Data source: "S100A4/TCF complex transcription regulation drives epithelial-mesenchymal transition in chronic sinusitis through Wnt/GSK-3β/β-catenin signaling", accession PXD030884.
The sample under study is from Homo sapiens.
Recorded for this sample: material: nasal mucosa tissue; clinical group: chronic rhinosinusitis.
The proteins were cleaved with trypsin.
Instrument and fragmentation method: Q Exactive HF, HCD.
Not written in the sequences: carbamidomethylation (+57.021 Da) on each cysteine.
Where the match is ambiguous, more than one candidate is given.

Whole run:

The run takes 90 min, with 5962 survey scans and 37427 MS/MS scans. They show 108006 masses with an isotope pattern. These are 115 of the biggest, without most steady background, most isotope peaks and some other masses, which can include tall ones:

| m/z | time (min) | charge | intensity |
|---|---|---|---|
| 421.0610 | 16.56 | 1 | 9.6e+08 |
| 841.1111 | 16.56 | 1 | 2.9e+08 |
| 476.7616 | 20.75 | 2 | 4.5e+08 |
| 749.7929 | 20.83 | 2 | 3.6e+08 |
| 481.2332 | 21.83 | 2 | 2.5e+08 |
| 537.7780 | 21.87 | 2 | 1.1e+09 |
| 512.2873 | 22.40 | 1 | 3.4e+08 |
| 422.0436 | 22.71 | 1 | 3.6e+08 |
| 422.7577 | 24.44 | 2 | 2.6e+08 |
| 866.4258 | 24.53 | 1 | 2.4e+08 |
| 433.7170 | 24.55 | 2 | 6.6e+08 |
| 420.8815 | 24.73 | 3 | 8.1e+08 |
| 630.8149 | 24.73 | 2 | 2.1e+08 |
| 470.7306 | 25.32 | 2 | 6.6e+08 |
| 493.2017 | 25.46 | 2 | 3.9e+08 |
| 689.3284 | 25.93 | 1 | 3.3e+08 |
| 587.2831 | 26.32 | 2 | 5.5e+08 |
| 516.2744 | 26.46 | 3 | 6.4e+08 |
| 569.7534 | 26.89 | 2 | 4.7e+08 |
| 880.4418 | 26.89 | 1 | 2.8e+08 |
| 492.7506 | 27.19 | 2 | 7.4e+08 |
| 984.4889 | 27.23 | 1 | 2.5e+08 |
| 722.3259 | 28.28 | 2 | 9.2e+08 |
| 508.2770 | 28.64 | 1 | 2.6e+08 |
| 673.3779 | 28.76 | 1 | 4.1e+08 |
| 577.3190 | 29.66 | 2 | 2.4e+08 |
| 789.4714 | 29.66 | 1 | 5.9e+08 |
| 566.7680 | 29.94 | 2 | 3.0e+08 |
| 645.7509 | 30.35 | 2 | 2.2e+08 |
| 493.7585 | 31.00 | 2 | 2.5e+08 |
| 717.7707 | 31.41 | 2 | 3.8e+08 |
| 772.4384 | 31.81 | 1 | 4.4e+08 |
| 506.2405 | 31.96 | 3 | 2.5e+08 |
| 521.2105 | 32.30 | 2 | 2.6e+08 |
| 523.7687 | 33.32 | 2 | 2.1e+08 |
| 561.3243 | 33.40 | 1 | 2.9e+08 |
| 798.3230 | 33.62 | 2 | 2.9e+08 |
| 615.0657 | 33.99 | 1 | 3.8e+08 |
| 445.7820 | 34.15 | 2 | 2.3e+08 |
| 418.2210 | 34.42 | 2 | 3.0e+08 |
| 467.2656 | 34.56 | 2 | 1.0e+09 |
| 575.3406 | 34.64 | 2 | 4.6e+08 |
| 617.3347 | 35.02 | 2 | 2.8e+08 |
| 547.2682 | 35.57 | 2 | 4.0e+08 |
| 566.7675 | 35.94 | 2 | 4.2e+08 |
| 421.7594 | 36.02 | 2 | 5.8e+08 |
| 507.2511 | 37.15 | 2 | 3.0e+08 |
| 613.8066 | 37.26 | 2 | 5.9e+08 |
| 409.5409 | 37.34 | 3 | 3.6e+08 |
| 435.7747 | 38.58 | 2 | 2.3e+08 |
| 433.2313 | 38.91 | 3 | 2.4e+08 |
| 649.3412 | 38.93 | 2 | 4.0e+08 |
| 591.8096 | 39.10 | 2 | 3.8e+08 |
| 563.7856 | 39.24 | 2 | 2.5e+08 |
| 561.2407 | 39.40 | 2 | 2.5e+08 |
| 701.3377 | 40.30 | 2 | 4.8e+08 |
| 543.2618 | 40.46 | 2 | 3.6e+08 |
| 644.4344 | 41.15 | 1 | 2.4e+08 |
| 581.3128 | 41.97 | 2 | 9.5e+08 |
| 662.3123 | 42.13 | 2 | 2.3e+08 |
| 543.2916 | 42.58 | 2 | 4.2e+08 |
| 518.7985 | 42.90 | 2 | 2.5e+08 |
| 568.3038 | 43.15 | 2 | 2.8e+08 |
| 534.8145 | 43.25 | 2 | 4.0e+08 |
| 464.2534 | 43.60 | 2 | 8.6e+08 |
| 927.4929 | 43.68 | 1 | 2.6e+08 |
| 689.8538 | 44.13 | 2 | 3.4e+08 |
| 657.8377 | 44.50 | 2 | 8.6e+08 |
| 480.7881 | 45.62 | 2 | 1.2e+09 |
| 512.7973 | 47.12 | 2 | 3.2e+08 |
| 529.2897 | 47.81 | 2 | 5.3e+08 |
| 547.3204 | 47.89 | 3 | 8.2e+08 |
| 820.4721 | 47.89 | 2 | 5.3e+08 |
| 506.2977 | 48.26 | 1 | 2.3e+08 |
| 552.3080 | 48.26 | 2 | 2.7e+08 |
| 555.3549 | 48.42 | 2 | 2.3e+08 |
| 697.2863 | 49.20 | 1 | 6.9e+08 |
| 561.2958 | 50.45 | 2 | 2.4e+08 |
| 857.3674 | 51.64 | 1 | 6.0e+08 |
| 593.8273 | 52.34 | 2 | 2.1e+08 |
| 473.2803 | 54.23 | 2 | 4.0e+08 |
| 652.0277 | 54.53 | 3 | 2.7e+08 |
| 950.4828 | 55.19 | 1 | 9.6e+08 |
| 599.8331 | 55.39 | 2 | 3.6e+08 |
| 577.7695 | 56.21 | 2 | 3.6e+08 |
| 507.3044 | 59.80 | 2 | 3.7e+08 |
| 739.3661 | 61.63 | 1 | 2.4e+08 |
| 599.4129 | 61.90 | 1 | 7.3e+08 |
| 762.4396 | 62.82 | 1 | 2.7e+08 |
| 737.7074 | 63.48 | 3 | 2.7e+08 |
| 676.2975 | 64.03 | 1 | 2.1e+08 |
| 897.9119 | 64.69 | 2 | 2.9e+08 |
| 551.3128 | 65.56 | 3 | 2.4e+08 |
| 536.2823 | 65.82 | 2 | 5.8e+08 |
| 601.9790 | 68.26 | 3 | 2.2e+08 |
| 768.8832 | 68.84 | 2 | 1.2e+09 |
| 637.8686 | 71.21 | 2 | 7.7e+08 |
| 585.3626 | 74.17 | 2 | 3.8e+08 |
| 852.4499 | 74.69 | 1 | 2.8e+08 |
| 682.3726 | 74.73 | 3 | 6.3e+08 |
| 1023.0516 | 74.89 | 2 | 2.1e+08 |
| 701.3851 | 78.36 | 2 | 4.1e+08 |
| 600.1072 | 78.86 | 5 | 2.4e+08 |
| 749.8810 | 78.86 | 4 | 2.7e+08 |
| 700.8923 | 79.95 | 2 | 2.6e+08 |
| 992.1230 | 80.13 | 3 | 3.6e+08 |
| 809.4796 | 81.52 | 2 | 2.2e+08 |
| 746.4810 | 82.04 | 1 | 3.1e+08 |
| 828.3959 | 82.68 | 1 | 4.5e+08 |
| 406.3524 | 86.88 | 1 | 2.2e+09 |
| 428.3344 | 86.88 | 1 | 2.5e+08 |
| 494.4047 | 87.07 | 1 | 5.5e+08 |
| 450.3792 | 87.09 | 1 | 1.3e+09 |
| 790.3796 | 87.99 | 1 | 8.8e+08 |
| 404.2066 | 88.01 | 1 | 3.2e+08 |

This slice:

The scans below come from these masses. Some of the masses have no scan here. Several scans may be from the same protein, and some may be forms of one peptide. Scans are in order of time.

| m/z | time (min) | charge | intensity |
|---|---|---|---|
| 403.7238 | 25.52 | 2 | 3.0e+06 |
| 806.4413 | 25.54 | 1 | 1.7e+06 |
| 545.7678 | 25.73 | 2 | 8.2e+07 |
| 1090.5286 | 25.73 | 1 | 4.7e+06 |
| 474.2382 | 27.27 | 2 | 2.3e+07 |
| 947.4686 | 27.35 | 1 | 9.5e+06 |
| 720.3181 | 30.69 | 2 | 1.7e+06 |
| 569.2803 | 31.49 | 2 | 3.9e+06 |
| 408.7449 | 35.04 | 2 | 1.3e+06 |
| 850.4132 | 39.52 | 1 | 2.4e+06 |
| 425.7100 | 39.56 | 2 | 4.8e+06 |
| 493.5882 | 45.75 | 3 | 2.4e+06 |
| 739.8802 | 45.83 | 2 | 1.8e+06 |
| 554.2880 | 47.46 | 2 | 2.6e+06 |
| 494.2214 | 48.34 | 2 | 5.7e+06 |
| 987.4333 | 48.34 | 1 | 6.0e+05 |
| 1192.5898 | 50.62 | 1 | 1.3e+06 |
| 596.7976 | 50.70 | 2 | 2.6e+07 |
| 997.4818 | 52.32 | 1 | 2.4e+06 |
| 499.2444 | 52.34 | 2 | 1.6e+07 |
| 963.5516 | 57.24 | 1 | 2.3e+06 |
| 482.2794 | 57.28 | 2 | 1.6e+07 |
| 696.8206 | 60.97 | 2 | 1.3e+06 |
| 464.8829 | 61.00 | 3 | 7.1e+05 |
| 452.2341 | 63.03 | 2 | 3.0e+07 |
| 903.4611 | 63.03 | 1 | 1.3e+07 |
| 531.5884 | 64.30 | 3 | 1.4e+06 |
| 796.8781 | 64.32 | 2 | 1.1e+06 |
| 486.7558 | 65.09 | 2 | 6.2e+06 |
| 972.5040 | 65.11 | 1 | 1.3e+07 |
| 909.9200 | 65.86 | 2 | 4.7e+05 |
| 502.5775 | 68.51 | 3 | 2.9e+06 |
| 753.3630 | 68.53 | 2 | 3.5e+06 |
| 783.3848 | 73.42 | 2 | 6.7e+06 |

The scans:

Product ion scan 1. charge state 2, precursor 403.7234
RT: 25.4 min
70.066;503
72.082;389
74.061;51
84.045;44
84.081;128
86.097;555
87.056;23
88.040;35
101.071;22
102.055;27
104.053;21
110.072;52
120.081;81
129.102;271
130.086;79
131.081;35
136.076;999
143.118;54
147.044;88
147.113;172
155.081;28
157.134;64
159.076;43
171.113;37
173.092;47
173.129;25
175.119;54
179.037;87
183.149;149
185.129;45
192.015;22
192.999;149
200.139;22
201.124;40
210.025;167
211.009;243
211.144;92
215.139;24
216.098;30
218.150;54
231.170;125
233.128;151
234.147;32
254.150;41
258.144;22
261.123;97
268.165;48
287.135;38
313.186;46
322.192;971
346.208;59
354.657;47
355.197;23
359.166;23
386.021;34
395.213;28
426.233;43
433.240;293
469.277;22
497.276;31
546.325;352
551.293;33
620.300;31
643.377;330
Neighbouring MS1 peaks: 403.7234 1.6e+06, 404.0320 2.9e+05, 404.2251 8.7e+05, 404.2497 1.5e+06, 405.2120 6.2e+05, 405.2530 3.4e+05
Ions assigned:
- y1 +K, 147.113
- y2 +A, 218.150
- y4 +GA, 346.208
- y5 +S, 433.240
- y6 +L, 546.325
- y7 +P, 643.377
- y7^2, 322.192
- b2 +YP, 261.123
- y1-H2O, 129.102
- y1-NH3, 130.086
- y2-H2O, 200.139
- y2-NH3, 201.124
- y7-H2O^2, 313.186
- a2, 233.128
- parent-NH3^2, 395.213
- int(PL-CO), 183.149
- int(PL), 211.144
- int(SGA), 216.098
- int(LSG), 258.144
- int(SGAA), 287.135
- int(PLSG), 355.197
- int(PLSGA), 426.233
- imm(P), 70.066
- imm(K-NH3), 84.081
- imm(L/I), 86.097
- imm(Y), 136.076
Proposed sequence: YPLSGAAK (99%)

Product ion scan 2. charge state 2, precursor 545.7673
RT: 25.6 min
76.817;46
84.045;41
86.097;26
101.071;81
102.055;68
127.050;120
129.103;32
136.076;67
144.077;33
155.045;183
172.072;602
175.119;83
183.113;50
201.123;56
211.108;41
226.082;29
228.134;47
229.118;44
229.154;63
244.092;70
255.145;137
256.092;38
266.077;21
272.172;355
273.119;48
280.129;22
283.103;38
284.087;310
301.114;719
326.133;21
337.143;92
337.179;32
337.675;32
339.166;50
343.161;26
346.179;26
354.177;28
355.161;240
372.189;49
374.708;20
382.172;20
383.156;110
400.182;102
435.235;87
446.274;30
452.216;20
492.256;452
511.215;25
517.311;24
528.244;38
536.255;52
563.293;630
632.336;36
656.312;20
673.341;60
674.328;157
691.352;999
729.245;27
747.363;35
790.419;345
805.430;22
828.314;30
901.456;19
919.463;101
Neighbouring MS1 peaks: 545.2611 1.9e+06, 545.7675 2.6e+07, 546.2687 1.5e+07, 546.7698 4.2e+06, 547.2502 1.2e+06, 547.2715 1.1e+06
Ions assigned:
- y1 +R, 175.119
- y2 +P, 272.172
- y3 +Y, 435.235
- y4 +G, 492.256
- y5 +A, 563.293
- y6 +Q, 691.352
- y6^2, 346.179
- y7 +V, 790.419
- y8 +E, 919.463
- b2 +GN, 172.072
- b3 +E, 301.114
- b4 +V, 400.182
- b5 +Q, 528.244
- y2-NH3, 255.145
- y6-NH3, 674.328
- y8-H2O, 901.456
- b2-NH3, 155.045
- b3-H2O, 283.103
- b3-NH3, 284.087
- b4-H2O, 382.172
- b4-NH3, 383.156
- b5-NH3, 511.215
- a2, 144.077
- a3, 273.119
- a4, 372.189
- int(EV-CO), 201.123
- int(EV-H2O), 211.108
- int(NE-H2O), 226.082
- int(VQ), 228.134
- int(EV), 229.118
- int(NE), 244.092
- int(NEV), 343.161
- imm(E-H2O), 84.045
- imm(Q), 101.071
- imm(E), 102.055
- imm(Y), 136.076
Proposed sequence: GNEVQAGYPR (99%)

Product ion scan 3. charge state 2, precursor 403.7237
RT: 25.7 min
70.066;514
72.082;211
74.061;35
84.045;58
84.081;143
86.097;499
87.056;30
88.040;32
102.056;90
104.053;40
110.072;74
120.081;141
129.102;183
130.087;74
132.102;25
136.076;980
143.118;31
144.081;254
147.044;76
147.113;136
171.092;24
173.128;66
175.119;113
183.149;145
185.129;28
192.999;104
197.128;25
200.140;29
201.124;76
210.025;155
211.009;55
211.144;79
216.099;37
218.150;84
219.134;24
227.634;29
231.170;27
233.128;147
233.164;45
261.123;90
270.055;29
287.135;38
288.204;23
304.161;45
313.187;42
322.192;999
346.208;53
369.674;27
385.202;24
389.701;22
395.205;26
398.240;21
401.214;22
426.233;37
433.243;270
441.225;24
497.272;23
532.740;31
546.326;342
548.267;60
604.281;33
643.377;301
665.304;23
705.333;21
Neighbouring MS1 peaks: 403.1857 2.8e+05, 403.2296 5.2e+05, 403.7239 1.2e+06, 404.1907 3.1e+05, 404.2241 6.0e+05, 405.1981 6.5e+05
Same precursor as scan 1 and at about the same time. Recurring here: scan 1's b2, y1, y2, y4, y5, y6, y7 and y7^2.
Ions assigned:
- y1 +K, 147.113
- y2 +A, 218.150
- y4 +GA, 346.208
- y5 +S, 433.243
- y6 +L, 546.326
- y7 +P, 643.377
- y7^2, 322.192
- b2 +YP, 261.123
- y1-H2O, 129.102
- y1-NH3, 130.087
- y2-H2O, 200.140
- y2-NH3, 201.124
- y7-H2O^2, 313.187
- a2, 233.128
- int(PL-CO), 183.149
- int(PL), 211.144
- int(SGA), 216.099
- int(SGAA), 287.135
- int(PLSGA), 426.233
- int(PLSGAA), 497.272
- imm(P), 70.066
- imm(K-NH3), 84.081
- imm(L/I), 86.097
- imm(Y), 136.076
Proposed sequence: YPLSGAAK (99%)

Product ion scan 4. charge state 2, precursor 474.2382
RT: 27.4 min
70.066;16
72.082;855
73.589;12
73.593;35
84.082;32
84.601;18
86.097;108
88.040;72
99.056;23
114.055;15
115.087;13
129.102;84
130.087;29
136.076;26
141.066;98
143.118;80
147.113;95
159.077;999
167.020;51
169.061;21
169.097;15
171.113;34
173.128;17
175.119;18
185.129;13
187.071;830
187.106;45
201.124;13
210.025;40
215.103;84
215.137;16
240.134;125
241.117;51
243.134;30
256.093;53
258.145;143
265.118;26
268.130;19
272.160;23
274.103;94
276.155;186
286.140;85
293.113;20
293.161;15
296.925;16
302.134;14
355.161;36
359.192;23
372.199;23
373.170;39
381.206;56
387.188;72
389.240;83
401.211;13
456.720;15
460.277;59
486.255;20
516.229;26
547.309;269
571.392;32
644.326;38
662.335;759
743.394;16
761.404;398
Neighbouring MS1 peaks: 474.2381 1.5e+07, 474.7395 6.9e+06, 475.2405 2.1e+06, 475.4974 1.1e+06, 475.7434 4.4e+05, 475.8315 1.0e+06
Ions assigned:
- y1 +K, 147.113
- y2 +E, 276.155
- y3 +I, 389.240
- y4 +A, 460.277
- y5 +S, 547.309
- y6 +D, 662.335
- y7 +V, 761.404
- y7^2, 381.206
- b2 +DA, 187.071
- b3 +V, 286.140
- y1-H2O, 129.102
- y1-NH3, 130.087
- y6-H2O, 644.326
- y7-H2O, 743.394
- y7-H2O^2, 372.199
- b2-H2O, 169.061
- b3-H2O, 268.130
- a1, 88.040
- a2, 159.077
- a3, 258.145
- int(AV-CO), 143.118
- int(AV), 171.113
- int(AI), 185.129
- int(VD-CO), 187.106
- int(VD), 215.103
- int(IE), 243.134
- int(DSA-H2O), 256.093
- int(SAI), 272.160
- int(DSA), 274.103
- int(VDS), 302.134
- int(AVDS), 373.170
- int(DSAI), 387.188
- imm(V), 72.082
- imm(K-NH3), 84.082
- imm(L/I), 86.097
Proposed sequence: DAVDSAIEK (99%)

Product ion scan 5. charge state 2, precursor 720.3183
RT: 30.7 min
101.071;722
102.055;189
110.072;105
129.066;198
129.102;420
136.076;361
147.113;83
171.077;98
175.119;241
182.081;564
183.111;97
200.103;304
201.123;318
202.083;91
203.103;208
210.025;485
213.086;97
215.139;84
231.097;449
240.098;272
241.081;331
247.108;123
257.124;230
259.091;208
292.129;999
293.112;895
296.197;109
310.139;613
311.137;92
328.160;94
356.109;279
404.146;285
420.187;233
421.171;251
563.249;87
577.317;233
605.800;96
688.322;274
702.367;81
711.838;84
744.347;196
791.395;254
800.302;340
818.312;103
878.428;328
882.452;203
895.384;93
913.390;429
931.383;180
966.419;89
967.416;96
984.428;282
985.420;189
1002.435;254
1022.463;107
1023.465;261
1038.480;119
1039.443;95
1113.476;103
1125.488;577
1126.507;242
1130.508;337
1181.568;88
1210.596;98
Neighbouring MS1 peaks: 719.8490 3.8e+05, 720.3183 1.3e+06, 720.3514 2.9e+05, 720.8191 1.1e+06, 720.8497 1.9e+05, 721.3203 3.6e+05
Ions assigned:
- y1 +Y, 182.081
- y2 +Q, 310.139
- b2 +EE, 259.091
- b7, 818.312
- b9 +LA, 1002.435
- y2-H2O, 292.129
- y2-NH3, 293.112
- y3-H2O, 420.187
- y3-NH3, 421.171
- b2-H2O, 241.081
- b3-H2O, 356.109
- b7-H2O, 800.302
- b8-H2O, 913.390
- b9-H2O, 984.428
- b10-NH3, 1113.476
- a1, 102.055
- a2, 231.097
- int(AQQ), 328.160
- imm(Q), 101.071
- imm(Y), 136.076
Proposed sequence: EEDSNKDLAQQY (99%)

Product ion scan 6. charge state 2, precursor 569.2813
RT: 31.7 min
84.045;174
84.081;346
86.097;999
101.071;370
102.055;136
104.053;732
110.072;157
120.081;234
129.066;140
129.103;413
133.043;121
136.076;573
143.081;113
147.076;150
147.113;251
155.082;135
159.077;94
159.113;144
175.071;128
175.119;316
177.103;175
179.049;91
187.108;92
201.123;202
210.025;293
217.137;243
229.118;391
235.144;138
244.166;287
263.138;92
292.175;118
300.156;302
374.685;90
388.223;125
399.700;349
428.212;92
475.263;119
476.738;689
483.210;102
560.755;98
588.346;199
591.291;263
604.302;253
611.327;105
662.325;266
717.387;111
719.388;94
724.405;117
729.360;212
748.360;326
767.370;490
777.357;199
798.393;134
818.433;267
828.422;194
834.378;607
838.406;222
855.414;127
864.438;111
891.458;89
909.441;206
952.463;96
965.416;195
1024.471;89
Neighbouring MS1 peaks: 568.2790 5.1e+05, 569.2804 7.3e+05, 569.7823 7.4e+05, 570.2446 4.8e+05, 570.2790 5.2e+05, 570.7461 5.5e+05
Ions assigned:
- y1 +R, 175.119
- y4 +VNS, 475.263
- y5 +E, 604.302
- y6 +Y, 767.370
- y7 +A, 838.406
- y8 +A, 909.441
- y9 +D, 1024.471
- b2 +LD, 229.118
- b3 +A, 300.156
- a2, 201.123
- imm(E-H2O), 84.045
- imm(L/I), 86.097
- imm(E), 102.055
- imm(Y), 136.076
Proposed sequence: LDAAYEVNSR (99%)

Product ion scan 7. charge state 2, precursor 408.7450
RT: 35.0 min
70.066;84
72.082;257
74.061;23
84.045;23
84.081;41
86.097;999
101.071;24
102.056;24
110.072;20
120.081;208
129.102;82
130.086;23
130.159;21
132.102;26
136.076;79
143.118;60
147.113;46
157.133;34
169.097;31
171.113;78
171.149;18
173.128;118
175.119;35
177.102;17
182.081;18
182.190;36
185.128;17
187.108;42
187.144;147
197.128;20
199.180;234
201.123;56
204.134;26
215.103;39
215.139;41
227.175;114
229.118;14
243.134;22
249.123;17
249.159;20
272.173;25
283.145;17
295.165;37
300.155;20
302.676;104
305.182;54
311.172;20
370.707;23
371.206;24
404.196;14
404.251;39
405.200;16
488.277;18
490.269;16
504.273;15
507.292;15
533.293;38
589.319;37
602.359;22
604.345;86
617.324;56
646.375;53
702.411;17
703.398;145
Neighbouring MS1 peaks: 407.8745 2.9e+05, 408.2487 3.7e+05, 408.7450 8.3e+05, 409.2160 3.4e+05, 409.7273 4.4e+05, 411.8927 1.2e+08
Ions assigned:
- y1 +K, 147.113
- y2 +G, 204.134
- y3 +T, 305.182
- y4 +V, 404.251
- y5 +E, 533.293
- y6 +L, 646.375
- y7 +G, 703.398
- b2 +LG, 171.113
- y1-H2O, 129.102
- y1-NH3, 130.086
- y2-NH3, 187.108
- a2, 143.118
- int(VT-CO), 173.128
- int(VT), 201.123
- int(LE-CO), 215.139
- int(EV), 229.118
- int(LE), 243.134
- int(GLE), 300.155
- imm(V), 72.082
- imm(T), 74.061
- imm(E-H2O), 84.045
- imm(K-NH3), 84.081
- imm(L/I), 86.097
- imm(E), 102.056
Proposed sequence: LGLEVTGK (99%)

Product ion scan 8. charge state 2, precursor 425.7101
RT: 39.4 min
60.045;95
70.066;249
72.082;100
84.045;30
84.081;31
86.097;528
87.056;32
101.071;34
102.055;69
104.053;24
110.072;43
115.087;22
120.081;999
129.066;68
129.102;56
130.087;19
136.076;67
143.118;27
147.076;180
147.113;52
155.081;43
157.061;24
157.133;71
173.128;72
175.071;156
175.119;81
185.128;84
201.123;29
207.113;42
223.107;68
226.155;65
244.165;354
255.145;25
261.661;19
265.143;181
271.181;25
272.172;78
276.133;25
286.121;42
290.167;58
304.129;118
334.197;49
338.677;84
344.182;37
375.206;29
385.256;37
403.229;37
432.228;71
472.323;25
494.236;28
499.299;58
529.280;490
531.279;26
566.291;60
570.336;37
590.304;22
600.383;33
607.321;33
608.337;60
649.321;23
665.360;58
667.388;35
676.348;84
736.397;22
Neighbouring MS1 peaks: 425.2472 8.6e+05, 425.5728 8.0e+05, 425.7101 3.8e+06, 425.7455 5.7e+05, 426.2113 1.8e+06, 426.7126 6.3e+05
Ions assigned:
- y1 +K, 147.113
- y2 +P, 244.165
- y3 +M, 375.206
- y4 +G, 432.228
- y5 +P, 529.280
- y5^2, 265.143
- y6 +F, 676.348
- y6^2, 338.677
- b2 +SS, 175.071
- y1-H2O, 129.102
- y1-NH3, 130.087
- y2-H2O, 226.155
- b2-H2O, 157.061
- b3-H2O, 304.129
- a1, 60.045
- a2, 147.076
- int(PG), 155.081
- int(PGM), 286.121
- imm(P), 70.066
- imm(K-NH3), 84.081
- imm(M), 104.053
- imm(F), 120.081
Proposed sequence: SSFPGMPK (99%)

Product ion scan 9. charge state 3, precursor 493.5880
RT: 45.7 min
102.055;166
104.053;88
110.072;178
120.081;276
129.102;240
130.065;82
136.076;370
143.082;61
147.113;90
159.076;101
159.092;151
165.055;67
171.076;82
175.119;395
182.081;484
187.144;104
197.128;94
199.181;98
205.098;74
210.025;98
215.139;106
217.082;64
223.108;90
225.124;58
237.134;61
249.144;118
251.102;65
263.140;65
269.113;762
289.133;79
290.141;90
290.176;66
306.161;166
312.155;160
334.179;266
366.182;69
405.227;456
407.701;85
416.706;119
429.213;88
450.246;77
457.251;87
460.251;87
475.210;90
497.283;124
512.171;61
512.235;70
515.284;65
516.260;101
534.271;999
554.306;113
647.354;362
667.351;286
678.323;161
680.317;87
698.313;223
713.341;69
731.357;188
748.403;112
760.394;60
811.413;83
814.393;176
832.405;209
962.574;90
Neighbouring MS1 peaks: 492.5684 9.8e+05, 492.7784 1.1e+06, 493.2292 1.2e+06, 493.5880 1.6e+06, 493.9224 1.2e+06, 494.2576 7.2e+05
Ions assigned:
- y1 +R, 175.119
- y2 +M, 306.161
- y3 +V, 405.227
- y4 +E, 534.271
- y5 +L, 647.354
- y6 +T, 748.403
- b2 +TG, 159.076
- b5 +KLD, 515.284
- b7 +TD, 731.357
- b7^2, 366.182
- b8 +T, 832.405
- b8^2, 416.706
- y2-NH3, 289.133
- y4-H2O, 516.260
- b7-H2O, 713.341
- b8-H2O, 814.393
- b8-H2O^2, 407.701
- imm(E), 102.055
- imm(M), 104.053
Proposed sequence: TGKLDTDTLEVMR (99%)

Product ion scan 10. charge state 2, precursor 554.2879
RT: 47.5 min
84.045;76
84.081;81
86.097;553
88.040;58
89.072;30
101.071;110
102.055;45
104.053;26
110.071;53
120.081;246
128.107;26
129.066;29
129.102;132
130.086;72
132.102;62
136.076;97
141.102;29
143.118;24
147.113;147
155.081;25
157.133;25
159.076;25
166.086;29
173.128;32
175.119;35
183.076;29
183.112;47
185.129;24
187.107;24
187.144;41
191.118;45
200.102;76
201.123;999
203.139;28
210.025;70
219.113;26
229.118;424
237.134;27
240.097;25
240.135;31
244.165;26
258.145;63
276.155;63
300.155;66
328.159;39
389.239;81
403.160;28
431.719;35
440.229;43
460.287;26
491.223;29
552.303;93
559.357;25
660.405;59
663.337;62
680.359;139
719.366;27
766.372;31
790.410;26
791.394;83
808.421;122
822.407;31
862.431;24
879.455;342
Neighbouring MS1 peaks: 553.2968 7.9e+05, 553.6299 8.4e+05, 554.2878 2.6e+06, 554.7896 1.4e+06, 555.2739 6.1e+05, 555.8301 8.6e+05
Ions assigned:
- y1 +K, 147.113
- y2 +E, 276.155
- y3 +L, 389.239
- y4 +Y, 552.303
- y5 +Q, 680.359
- y6 +Q, 808.421
- y7 +A, 879.455
- y7^2, 440.229
- b2 +DL, 229.118
- b3 +A, 300.155
- y1-H2O, 129.102
- y1-NH3, 130.086
- y2-H2O, 258.145
- y5-NH3, 663.337
- y6-H2O, 790.410
- y6-NH3, 791.394
- y7-NH3, 862.431
- y7-NH3^2, 431.719
- a1, 88.040
- a2, 201.123
- int(LA-CO), 157.133
- int(LA), 185.129
- int(AQ), 200.102
- int(AQQ), 328.159
- int(AQQY), 491.223
- imm(E-H2O), 84.045
- imm(K-NH3), 84.081
- imm(L/I), 86.097
- imm(Q), 101.071
- imm(E), 102.055
- imm(Y), 136.076
Proposed sequence: DLAQQYLEK (99%)

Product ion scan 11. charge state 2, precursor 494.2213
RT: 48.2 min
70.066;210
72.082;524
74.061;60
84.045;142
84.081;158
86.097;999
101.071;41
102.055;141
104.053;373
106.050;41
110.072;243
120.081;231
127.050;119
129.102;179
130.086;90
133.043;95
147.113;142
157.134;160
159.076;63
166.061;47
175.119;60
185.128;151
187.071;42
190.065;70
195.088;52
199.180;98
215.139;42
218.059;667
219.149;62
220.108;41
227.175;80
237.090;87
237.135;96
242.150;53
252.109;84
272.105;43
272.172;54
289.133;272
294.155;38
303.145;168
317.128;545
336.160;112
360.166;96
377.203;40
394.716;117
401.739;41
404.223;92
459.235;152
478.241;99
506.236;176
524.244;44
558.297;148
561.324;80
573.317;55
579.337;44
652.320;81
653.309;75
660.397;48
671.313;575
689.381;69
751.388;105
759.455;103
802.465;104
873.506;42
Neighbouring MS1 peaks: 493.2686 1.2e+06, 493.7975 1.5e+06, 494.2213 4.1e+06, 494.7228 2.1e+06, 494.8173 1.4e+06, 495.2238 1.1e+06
Ions assigned:
- y2 +HF, 303.145
- y3 +G, 360.166
- y4 +V, 459.235
- y6 +PD, 671.313
- y6^2, 336.160
- b2 +CG, 218.059
- b3 +V, 317.128
- y6-H2O, 653.309
- a1, 133.043
- a2, 190.065
- a3, 289.133
- int(GH), 195.088
- int(VGH), 294.155
- int(PDVGH), 506.236
- imm(P), 70.066
- imm(V), 72.082
- imm(H), 110.072
- imm(F), 120.081
Proposed sequence: CGVPDVGHF (98%)

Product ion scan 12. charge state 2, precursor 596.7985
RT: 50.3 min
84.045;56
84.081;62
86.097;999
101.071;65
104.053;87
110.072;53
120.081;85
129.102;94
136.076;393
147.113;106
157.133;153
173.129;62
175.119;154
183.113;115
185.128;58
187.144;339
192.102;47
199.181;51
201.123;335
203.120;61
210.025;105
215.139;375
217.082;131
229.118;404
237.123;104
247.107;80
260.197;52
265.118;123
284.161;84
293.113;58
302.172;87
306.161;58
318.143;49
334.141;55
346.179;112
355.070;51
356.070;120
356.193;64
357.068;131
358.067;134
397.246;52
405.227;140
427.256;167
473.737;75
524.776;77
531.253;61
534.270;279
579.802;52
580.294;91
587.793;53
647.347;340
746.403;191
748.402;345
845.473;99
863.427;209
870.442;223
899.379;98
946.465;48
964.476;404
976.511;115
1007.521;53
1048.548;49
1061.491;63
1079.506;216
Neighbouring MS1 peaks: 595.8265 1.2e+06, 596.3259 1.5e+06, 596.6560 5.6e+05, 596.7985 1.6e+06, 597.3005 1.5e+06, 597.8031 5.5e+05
Against scan 9, this peptide measures about 286.16 Da lighter. Shared peaks include that scan's y1, y2, y3, y4, y5 and y6. Moved by the same mass: scan 9's b5 to 229.118 (b2 here).
Ions assigned:
- y1 +R, 175.119
- y2 +M, 306.161
- y3 +V, 405.227
- y4 +E, 534.270
- y5 +L, 647.347
- y6 +T, 748.402
- y7 +D, 863.427
- y8 +T, 964.476
- y9 +D, 1079.506
- b2 +LD, 229.118
- y8-H2O, 946.465
- y8-H2O^2, 473.737
- y9-H2O, 1061.491
- y9-H2O^2, 531.253
- a2, 201.123
- a3, 302.172
- parent-H2O^2, 587.793
- int(TL-CO), 187.144
- int(TL), 215.139
- int(DT), 217.082
- imm(E-H2O), 84.045
- imm(L/I), 86.097
- imm(M), 104.053
Proposed sequence: LDTDTLEVMR (99%)

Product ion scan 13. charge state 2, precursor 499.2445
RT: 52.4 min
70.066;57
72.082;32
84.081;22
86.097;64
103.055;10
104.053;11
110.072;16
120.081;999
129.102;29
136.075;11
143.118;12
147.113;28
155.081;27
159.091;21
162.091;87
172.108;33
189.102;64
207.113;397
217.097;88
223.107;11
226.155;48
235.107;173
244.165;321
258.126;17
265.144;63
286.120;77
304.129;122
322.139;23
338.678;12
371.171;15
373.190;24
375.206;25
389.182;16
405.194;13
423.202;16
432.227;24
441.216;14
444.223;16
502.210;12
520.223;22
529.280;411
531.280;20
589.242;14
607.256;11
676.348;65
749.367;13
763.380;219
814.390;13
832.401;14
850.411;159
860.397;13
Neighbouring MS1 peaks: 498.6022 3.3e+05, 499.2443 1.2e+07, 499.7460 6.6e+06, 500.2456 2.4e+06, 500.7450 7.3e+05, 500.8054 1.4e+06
Relative to scan 8, the neutral mass is about 147.07 Da heavier. Recurring here: that scan's y1, y2, y3, y4, y5, y5^2, y6 and y6^2. Shifted by that mass: scan 8's b2 to 322.139 (b3 here).
Ions assigned:
- y1 +K, 147.113
- y2 +P, 244.165
- y3 +M, 375.206
- y4 +G, 432.227
- y5 +P, 529.280
- y5^2, 265.144
- y6 +F, 676.348
- y6^2, 338.678
- y7 +S, 763.380
- y8 +S, 850.411
- b2 +FS, 235.107
- b3 +S, 322.139
- y1-H2O, 129.102
- y2-H2O, 226.155
- y7-H2O^2, 373.190
- y8-H2O, 832.401
- b2-H2O, 217.097
- b3-H2O, 304.129
- a2, 207.113
- int(PG), 155.081
- int(PGM), 286.120
- int(SFPG), 389.182
- imm(P), 70.066
- imm(K-NH3), 84.081
- imm(M), 104.053
- imm(F), 120.081
Proposed sequence: FSSFPGMPK (99%)

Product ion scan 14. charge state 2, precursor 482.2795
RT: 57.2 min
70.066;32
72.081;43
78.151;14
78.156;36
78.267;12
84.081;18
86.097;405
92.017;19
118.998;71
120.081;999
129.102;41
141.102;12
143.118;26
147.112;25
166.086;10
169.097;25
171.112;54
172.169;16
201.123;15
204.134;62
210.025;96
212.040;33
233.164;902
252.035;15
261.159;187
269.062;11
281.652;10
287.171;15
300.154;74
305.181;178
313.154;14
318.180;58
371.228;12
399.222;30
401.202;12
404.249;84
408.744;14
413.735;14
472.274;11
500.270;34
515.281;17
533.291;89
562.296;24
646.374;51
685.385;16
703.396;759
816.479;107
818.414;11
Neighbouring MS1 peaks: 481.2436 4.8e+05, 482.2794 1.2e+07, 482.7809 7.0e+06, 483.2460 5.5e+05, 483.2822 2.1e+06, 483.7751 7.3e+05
Relative to scan 7, the neutral mass is about 147.07 Da heavier. Recurring here: scan 7's y1, y2, y3, y4, y5, y6 and y7. Shifted by that mass: that scan's b2 to 318.180 (b3 here).
Ions assigned:
- y1 +K, 147.112
- y2 +G, 204.134
- y3 +T, 305.181
- y4 +V, 404.249
- y5 +E, 533.291
- y6 +L, 646.374
- y7 +G, 703.396
- y8 +L, 816.479
- y8^2, 408.744
- b2 +FL, 261.159
- b3 +G, 318.180
- y1-H2O, 129.102
- y3-H2O, 287.171
- y5-H2O, 515.281
- y7-H2O, 685.385
- a2, 233.164
- int(LG-CO), 143.118
- int(LG), 171.112
- int(VT), 201.123
- int(GLE), 300.154
- int(GLEV), 399.222
- imm(V), 72.081
- imm(K-NH3), 84.081
- imm(L/I), 86.097
- imm(F), 120.081
Proposed sequence: FLGLEVTGK (99%)

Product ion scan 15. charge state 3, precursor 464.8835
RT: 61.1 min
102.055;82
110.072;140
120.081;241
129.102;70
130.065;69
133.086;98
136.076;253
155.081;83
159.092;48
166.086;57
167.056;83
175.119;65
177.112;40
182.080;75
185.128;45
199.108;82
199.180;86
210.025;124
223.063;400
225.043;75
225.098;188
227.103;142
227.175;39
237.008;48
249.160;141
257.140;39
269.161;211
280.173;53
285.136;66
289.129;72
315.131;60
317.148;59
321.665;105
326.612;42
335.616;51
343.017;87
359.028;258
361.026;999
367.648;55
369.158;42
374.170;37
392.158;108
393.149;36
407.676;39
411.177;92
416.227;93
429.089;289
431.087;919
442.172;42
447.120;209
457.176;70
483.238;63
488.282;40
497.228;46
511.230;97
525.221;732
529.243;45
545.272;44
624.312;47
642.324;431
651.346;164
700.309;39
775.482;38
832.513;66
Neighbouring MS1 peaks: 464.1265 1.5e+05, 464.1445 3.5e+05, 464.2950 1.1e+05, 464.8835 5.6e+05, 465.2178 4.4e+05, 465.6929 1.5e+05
Ions assigned:
- y2 +HL, 269.161
- y3 +F, 416.227
- y4 +E, 545.272
- y5 +P, 642.324
- y5^2, 321.665
- b2 +SH, 225.098
- b3 +W, 411.177
- b4 +N, 525.221
- y5-H2O, 624.312
- b6-NH3^2, 367.648
- a4, 497.228
- int(PEF), 374.170
- int(PEFH), 511.230
- imm(E), 102.055
- imm(H), 110.072
- imm(F), 120.081
- imm(W), 159.092
Proposed sequence: SHWNPEPEFHL (99%)

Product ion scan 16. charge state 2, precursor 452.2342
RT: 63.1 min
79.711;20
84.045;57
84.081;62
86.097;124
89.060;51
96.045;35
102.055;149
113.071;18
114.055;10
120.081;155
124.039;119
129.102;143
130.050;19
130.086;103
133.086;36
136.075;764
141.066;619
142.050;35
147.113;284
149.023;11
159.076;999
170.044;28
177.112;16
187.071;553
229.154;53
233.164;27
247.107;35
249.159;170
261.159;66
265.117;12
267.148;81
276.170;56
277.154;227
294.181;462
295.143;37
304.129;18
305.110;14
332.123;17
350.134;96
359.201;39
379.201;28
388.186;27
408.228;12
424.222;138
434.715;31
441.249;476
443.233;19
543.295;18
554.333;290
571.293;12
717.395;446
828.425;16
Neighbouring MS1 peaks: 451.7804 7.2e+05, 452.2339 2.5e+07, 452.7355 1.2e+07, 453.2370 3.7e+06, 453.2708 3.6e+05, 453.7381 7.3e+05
Ions assigned:
- y1 +K, 147.113
- y2 +F, 294.181
- y3 +F, 441.249
- y4 +L, 554.333
- y5 +Y, 717.395
- y5^2, 359.201
- b2 +GE, 187.071
- b3 +Y, 350.134
- y1-H2O, 129.102
- y1-NH3, 130.086
- y2-H2O, 276.170
- y2-NH3, 277.154
- y3-NH3, 424.222
- y6-H2O, 828.425
- b3-H2O, 332.123
- a2, 159.076
- int(LF-CO), 233.164
- int(LF), 261.159
- int(FF-CO), 267.148
- int(FF), 295.143
- int(LFF), 408.228
- int(YLFF), 571.293
- imm(E-H2O), 84.045
- imm(K-NH3), 84.081
- imm(L/I), 86.097
- imm(E), 102.055
- imm(F), 120.081
- imm(Y), 136.075
Proposed sequence: GEYLFFK (99%)

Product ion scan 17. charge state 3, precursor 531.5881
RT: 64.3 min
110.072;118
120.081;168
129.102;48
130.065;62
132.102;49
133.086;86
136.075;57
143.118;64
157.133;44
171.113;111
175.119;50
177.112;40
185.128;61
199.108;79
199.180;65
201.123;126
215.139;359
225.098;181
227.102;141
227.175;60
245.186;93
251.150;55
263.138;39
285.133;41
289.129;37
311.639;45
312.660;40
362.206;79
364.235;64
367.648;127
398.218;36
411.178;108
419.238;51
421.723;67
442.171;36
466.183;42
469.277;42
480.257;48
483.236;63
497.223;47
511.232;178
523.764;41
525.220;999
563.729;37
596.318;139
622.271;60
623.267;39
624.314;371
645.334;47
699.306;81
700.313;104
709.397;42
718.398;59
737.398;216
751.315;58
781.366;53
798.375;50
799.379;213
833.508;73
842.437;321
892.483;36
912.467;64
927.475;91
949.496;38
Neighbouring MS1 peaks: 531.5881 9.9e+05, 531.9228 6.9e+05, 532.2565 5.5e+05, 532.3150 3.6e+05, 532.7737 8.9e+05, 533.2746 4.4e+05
Relative to scan 15, this peptide measures about 200.11 Da heavier. Recurring here: that scan's b2, b3 and b4. Moved by the same mass, divided by the ion's charge: scan 15's y2 to 469.277 (y4 here), y5 to 842.437 (y7 here), y5^2 to 421.723 (y7^2 here).
Ions assigned:
- y4, 469.277
- y7 +PEF, 842.437
- y7^2, 421.723
- b2 +SH, 225.098
- b3 +W, 411.178
- b4 +N, 525.220
- b5 +P, 622.271
- b5^2, 311.639
- b6 +E, 751.315
- y2-H2O, 201.123
- b6-NH3^2, 367.648
- a4, 497.223
- int(HLI), 364.235
- int(FHL), 398.218
- int(PEFH), 511.232
- int(PEFHL), 624.314
- int(PEFHLI), 737.398
- imm(H), 110.072
- imm(F), 120.081
Proposed sequence: SHWNPEPEFHLIS (99%)

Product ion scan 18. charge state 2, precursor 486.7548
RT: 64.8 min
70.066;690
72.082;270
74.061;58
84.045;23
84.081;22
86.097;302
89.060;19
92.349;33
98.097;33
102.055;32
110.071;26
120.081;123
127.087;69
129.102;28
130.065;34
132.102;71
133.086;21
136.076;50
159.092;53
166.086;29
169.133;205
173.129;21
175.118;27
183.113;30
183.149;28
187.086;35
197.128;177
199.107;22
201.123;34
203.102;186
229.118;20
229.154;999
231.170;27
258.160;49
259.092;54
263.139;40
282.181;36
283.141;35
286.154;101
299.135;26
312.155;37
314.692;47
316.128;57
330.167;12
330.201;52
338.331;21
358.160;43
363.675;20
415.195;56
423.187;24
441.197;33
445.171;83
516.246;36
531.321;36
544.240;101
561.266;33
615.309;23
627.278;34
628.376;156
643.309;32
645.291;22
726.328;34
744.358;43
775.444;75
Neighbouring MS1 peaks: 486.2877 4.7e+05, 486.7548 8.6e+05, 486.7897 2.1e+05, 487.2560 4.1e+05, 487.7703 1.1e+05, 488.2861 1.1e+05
Ions assigned:
- y1 +L, 132.102
- y2 +P, 229.154
- y3 +T, 330.201
- b2 +VW, 286.154
- b3 +E, 415.195
- b4 +E, 544.240
- b5 +V, 643.309
- b6 +T, 744.358
- a2, 258.160
- a4, 516.246
- a5, 615.309
- int(VT-CO), 173.129
- int(VT-H2O), 183.113
- int(TP), 199.107
- int(VT), 201.123
- int(EV), 229.118
- int(EE), 259.092
- int(EVT-H2O), 312.155
- int(WE), 316.128
- int(EVT), 330.167
- int(EEV), 358.160
- int(WEE), 445.171
- imm(P), 70.066
- imm(V), 72.082
- imm(T), 74.061
- imm(E-H2O), 84.045
- imm(L/I), 86.097
- imm(E), 102.055
- imm(W), 159.092
Proposed sequence: VWEEVTPL (98%)

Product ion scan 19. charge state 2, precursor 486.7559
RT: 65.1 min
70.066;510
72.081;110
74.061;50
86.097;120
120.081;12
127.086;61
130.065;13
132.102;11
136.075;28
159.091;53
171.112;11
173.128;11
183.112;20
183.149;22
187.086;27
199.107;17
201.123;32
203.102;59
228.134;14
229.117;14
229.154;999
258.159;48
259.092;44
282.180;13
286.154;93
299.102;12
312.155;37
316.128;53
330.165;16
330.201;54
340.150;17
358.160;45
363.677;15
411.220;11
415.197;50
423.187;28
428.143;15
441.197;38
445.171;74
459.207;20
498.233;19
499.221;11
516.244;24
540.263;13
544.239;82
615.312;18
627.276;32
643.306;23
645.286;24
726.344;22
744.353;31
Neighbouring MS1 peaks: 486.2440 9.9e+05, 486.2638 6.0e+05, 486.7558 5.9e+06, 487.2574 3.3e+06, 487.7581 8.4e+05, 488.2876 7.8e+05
Same precursor as scan 18 and at about the same time. The peaks in common include scan 18's b2, b3, b4, b5, b6, y1, y2 and y3.
Ions assigned:
- y1 +L, 132.102
- y2 +P, 229.154
- y3 +T, 330.201
- b2 +VW, 286.154
- b3 +E, 415.197
- b4 +E, 544.239
- b5 +V, 643.306
- b6 +T, 744.353
- b6-H2O, 726.344
- a2, 258.159
- a4, 516.244
- a5, 615.312
- int(TP-CO), 171.112
- int(VT-CO), 173.128
- int(VT-H2O), 183.112
- int(TP), 199.107
- int(VT), 201.123
- int(EV), 229.117
- int(EE), 259.092
- int(EVT-H2O), 312.155
- int(WE), 316.128
- int(EVT), 330.165
- int(EEV-H2O), 340.150
- int(EEV), 358.160
- int(WEE), 445.171
- int(EEVT), 459.207
- imm(P), 70.066
- imm(V), 72.081
- imm(T), 74.061
- imm(L/I), 86.097
- imm(W), 159.091
Proposed sequence: VWEEVTPL (99%)

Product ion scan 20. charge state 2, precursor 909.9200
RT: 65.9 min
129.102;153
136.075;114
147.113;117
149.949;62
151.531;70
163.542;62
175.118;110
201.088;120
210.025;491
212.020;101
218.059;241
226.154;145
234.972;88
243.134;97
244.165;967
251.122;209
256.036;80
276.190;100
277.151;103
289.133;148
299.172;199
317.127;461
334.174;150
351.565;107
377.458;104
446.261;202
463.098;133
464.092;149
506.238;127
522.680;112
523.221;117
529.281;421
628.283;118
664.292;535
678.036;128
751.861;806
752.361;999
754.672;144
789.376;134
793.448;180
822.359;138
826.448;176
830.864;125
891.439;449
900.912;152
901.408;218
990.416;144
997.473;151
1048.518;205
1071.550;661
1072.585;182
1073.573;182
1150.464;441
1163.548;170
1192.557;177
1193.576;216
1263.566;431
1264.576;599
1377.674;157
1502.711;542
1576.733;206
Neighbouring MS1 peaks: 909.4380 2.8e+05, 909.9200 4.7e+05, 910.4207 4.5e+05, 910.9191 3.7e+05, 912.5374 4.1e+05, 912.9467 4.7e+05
Compared with scan 13, this peptide measures about 821.35 Da heavier. The peaks in common include that scan's y1, y2 and y5.
Ions assigned:
- y1 +K, 147.113
- y2 +P, 244.165
- y5 +PGM, 529.281
- y9, 997.473
- y14, 1502.711
- y14^2, 751.861
- b2 +CG, 218.059
- b3 +V, 317.127
- b6 +PDV, 628.283
- b8 +GH, 822.359
- y1-H2O, 129.102
- y2-H2O, 226.154
- a3, 289.133
- parent-H2O^2, 900.912
- parent-NH3^2, 901.408
- int(PDVGH), 506.238
- y14^2 iso1, 752.361
Proposed sequence: CGVPDVGHFSSFPGMPK (90%)

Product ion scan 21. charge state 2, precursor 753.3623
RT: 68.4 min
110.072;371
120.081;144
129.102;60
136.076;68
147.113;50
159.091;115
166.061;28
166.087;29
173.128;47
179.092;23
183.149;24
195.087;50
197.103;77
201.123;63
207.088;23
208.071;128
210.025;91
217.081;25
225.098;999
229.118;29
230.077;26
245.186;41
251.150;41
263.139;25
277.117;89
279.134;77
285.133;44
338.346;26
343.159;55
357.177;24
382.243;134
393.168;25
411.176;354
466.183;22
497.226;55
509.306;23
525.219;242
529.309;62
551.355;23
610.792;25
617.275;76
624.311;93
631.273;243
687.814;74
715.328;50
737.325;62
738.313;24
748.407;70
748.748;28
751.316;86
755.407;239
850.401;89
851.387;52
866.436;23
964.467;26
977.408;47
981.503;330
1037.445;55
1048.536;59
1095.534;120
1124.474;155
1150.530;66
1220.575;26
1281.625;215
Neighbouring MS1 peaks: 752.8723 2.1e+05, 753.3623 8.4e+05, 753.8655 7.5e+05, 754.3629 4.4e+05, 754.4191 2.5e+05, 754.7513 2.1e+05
Relative to scan 17, the neutral mass is about 87.03 Da lighter. The peaks in common include that scan's b2, b3, b4 and b6. Moved by the same mass: that scan's y4 to 382.243 (y3 here), y7 to 755.407 (y6 here).
Ions assigned:
- y2 +LI, 245.186
- y3 +H, 382.243
- y4 +F, 529.309
- y6 +PE, 755.407
- y8 +PE, 981.503
- y9 +N, 1095.534
- y10 +W, 1281.625
- b2 +SH, 225.098
- b3 +W, 411.176
- b4 +N, 525.219
- b6 +PE, 751.316
- b8 +PE, 977.408
- b9 +F, 1124.474
- b10^2 +H, 631.273
- b11^2 +L, 687.814
- y7-H2O, 866.436
- b2-H2O, 207.088
- b3-H2O, 393.168
- a2, 197.103
- a4, 497.226
- int(HL), 251.150
- int(EF), 277.117
- int(FH), 285.133
- int(PEFHL), 624.311
- int(PEPEFH), 737.325
- imm(H), 110.072
- imm(F), 120.081
- imm(W), 159.091
Proposed sequence: SHWNPEPEFHLI (99%)

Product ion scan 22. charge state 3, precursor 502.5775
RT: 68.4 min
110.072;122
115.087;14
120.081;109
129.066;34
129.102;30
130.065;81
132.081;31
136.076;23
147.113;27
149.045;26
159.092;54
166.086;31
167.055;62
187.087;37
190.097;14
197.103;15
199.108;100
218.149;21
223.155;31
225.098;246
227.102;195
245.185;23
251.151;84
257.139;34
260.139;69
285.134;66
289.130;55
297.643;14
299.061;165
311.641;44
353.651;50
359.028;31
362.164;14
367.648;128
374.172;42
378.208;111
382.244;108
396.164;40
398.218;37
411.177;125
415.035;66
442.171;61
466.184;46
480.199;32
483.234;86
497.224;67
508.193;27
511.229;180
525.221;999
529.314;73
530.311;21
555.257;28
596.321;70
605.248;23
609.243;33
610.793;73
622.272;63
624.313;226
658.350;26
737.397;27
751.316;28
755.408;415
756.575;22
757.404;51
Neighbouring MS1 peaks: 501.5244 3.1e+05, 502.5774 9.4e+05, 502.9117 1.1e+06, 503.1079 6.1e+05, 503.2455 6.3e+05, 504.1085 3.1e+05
Same neutral mass as scan 21, in a different charge state and at about the same time. Recurring here: that scan's b2, b3, b4, b6, y2, y3, y4 and y6.
Ions assigned:
- y2 +LI, 245.185
- y3 +H, 382.244
- y4 +F, 529.314
- y5 +E, 658.350
- y6 +P, 755.408
- y6^2, 378.208
- b2 +SH, 225.098
- b3 +W, 411.177
- b4 +N, 525.221
- b5 +P, 622.272
- b5^2, 311.641
- b6 +E, 751.316
- y6-H2O, 737.397
- b4-NH3, 508.193
- b5-NH3, 605.248
- b6-NH3^2, 367.648
- b8-H2O^2, 480.199
- a2, 197.103
- a4, 497.224
- int(PE-CO), 199.108
- int(HL-CO), 223.155
- int(PE), 227.102
- int(HL), 251.151
- int(FH-CO), 257.139
- int(FH), 285.134
- int(PEF), 374.172
- int(FHL), 398.218
- int(PEFH), 511.229
- int(PEFHL), 624.313
- imm(H), 110.072
- imm(F), 120.081
- imm(W), 159.092
Proposed sequence: SHWNPEPEFHLI (99%)

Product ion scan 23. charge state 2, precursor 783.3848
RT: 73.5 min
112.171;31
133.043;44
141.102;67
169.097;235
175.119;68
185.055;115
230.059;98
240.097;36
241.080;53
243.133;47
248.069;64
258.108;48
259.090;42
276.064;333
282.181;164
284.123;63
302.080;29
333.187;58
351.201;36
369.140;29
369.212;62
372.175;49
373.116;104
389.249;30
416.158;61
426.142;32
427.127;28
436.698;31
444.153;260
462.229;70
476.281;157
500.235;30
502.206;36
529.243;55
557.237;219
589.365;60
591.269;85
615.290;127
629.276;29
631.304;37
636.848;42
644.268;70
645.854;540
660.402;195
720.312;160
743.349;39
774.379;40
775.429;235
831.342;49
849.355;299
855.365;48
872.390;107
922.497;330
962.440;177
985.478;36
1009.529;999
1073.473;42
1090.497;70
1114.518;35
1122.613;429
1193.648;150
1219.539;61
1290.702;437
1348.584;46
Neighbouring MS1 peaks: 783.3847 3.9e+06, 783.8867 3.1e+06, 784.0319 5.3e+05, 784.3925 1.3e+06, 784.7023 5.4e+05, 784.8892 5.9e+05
Ions assigned:
- y1 +R, 175.119
- y3 +TL, 389.249
- y4 +S, 476.281
- y5 +I, 589.365
- y6 +A, 660.402
- y7 +D, 775.429
- y8 +F, 922.497
- y9 +S, 1009.529
- y10 +L, 1122.613
- y11 +A, 1193.648
- y12 +P, 1290.702
- y12^2, 645.854
- b2 +CD, 276.064
- b3 +P, 373.116
- b4 +A, 444.153
- b5 +L, 557.237
- b6 +S, 644.268
- y12-H2O^2, 636.848
- b4-H2O, 426.142
- a1, 133.043
- a2, 248.069
- a4, 416.158
- a5, 529.243
- parent-H2O^2, 774.379
- int(PA-CO), 141.102
- int(PA), 169.097
- int(PAL), 282.181
- int(DPA), 284.123
- int(PALS), 369.212
- int(PALSFD), 631.304
Proposed sequence: CDPALSFDAISTLR (99%)

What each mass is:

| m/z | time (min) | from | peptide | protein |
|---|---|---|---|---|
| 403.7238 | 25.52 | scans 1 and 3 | YPLSGAAK | MMP10 |
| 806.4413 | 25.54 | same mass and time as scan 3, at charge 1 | YPLSGAAK | MMP10 |
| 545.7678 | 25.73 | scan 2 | GNEVQAGYPR | MMP10 |
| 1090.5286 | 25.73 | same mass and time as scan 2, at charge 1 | GNEVQAGYPR | MMP10 |
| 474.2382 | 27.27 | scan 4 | DAVDSAIEK | MMP10 |
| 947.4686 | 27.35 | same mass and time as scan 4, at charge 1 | DAVDSAIEK | MMP10 |
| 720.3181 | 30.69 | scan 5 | EEDSNKDLAQQY | MMP10 |
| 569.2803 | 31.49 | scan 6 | LDAAYEVNSR | MMP10 |
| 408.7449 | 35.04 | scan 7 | LGLEVTGK | MMP10 (or a close relative) |
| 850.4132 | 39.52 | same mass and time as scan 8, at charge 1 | SSFPGMPK | MMP10 |
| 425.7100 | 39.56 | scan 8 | SSFPGMPK | MMP10 |
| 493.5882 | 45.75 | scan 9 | TGKLDTDTLEVMR | MMP10 |
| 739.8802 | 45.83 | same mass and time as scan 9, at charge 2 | TGKLDTDTLEVMR | MMP10 |
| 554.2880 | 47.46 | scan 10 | DLAQQYLEK | MMP10 |
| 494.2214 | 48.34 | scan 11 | CGVPDVGHF | MMP10 (or a close relative) |
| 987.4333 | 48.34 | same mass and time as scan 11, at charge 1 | CGVPDVGHF | MMP10 (or a close relative) |
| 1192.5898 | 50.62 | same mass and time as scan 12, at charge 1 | LDTDTLEVMR | MMP10 |
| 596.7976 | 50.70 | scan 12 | LDTDTLEVMR | MMP10 |
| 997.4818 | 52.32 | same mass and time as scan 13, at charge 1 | FSSFPGMPK | MMP10 |
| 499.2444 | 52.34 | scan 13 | FSSFPGMPK | MMP10 |
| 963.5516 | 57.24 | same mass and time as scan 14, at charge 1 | FLGLEVTGK | MMP10 (or a close relative) |
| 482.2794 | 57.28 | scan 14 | FLGLEVTGK | MMP10 (or a close relative) |
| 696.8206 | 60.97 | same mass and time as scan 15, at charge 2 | SHWNPEPEFHL | MMP10 |
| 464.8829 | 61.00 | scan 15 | SHWNPEPEFHL | MMP10 |
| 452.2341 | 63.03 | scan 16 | GEYLFFK | MMP10 |
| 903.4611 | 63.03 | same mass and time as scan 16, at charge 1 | GEYLFFK | MMP10 |
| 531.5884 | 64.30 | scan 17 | SHWNPEPEFHLIS | MMP10 |
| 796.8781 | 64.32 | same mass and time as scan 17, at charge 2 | SHWNPEPEFHLIS | MMP10 |
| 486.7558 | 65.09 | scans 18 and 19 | VWEEVTPL | MMP10 (or a close relative) |
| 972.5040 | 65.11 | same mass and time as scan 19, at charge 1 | VWEEVTPL | MMP10 (or a close relative) |
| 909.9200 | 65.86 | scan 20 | CGVPDVGHFSSFPGMPK | MMP10 |
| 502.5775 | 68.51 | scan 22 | SHWNPEPEFHLI | MMP10 |
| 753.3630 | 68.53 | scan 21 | SHWNPEPEFHLI | MMP10 |
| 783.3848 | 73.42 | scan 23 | CDPALSFDAISTLR | MMP10 |

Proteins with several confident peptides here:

- Scans 1, 2, 3, 4, 5, 6, 7, 8, 9, 10, 11, 12, 13, 14, 15, 16, 17, 18, 19, 20, 21, 22 and 23: 20 peptides of Stromelysin-2 (MMP10, P09238). These scans cover residues 18-40, 69-87, 91-107, 127-135, 139-146, 289-309, 317-329, 339-348 and 364-373 of its 476 residues. 4 of the peptides could also come from a close relative.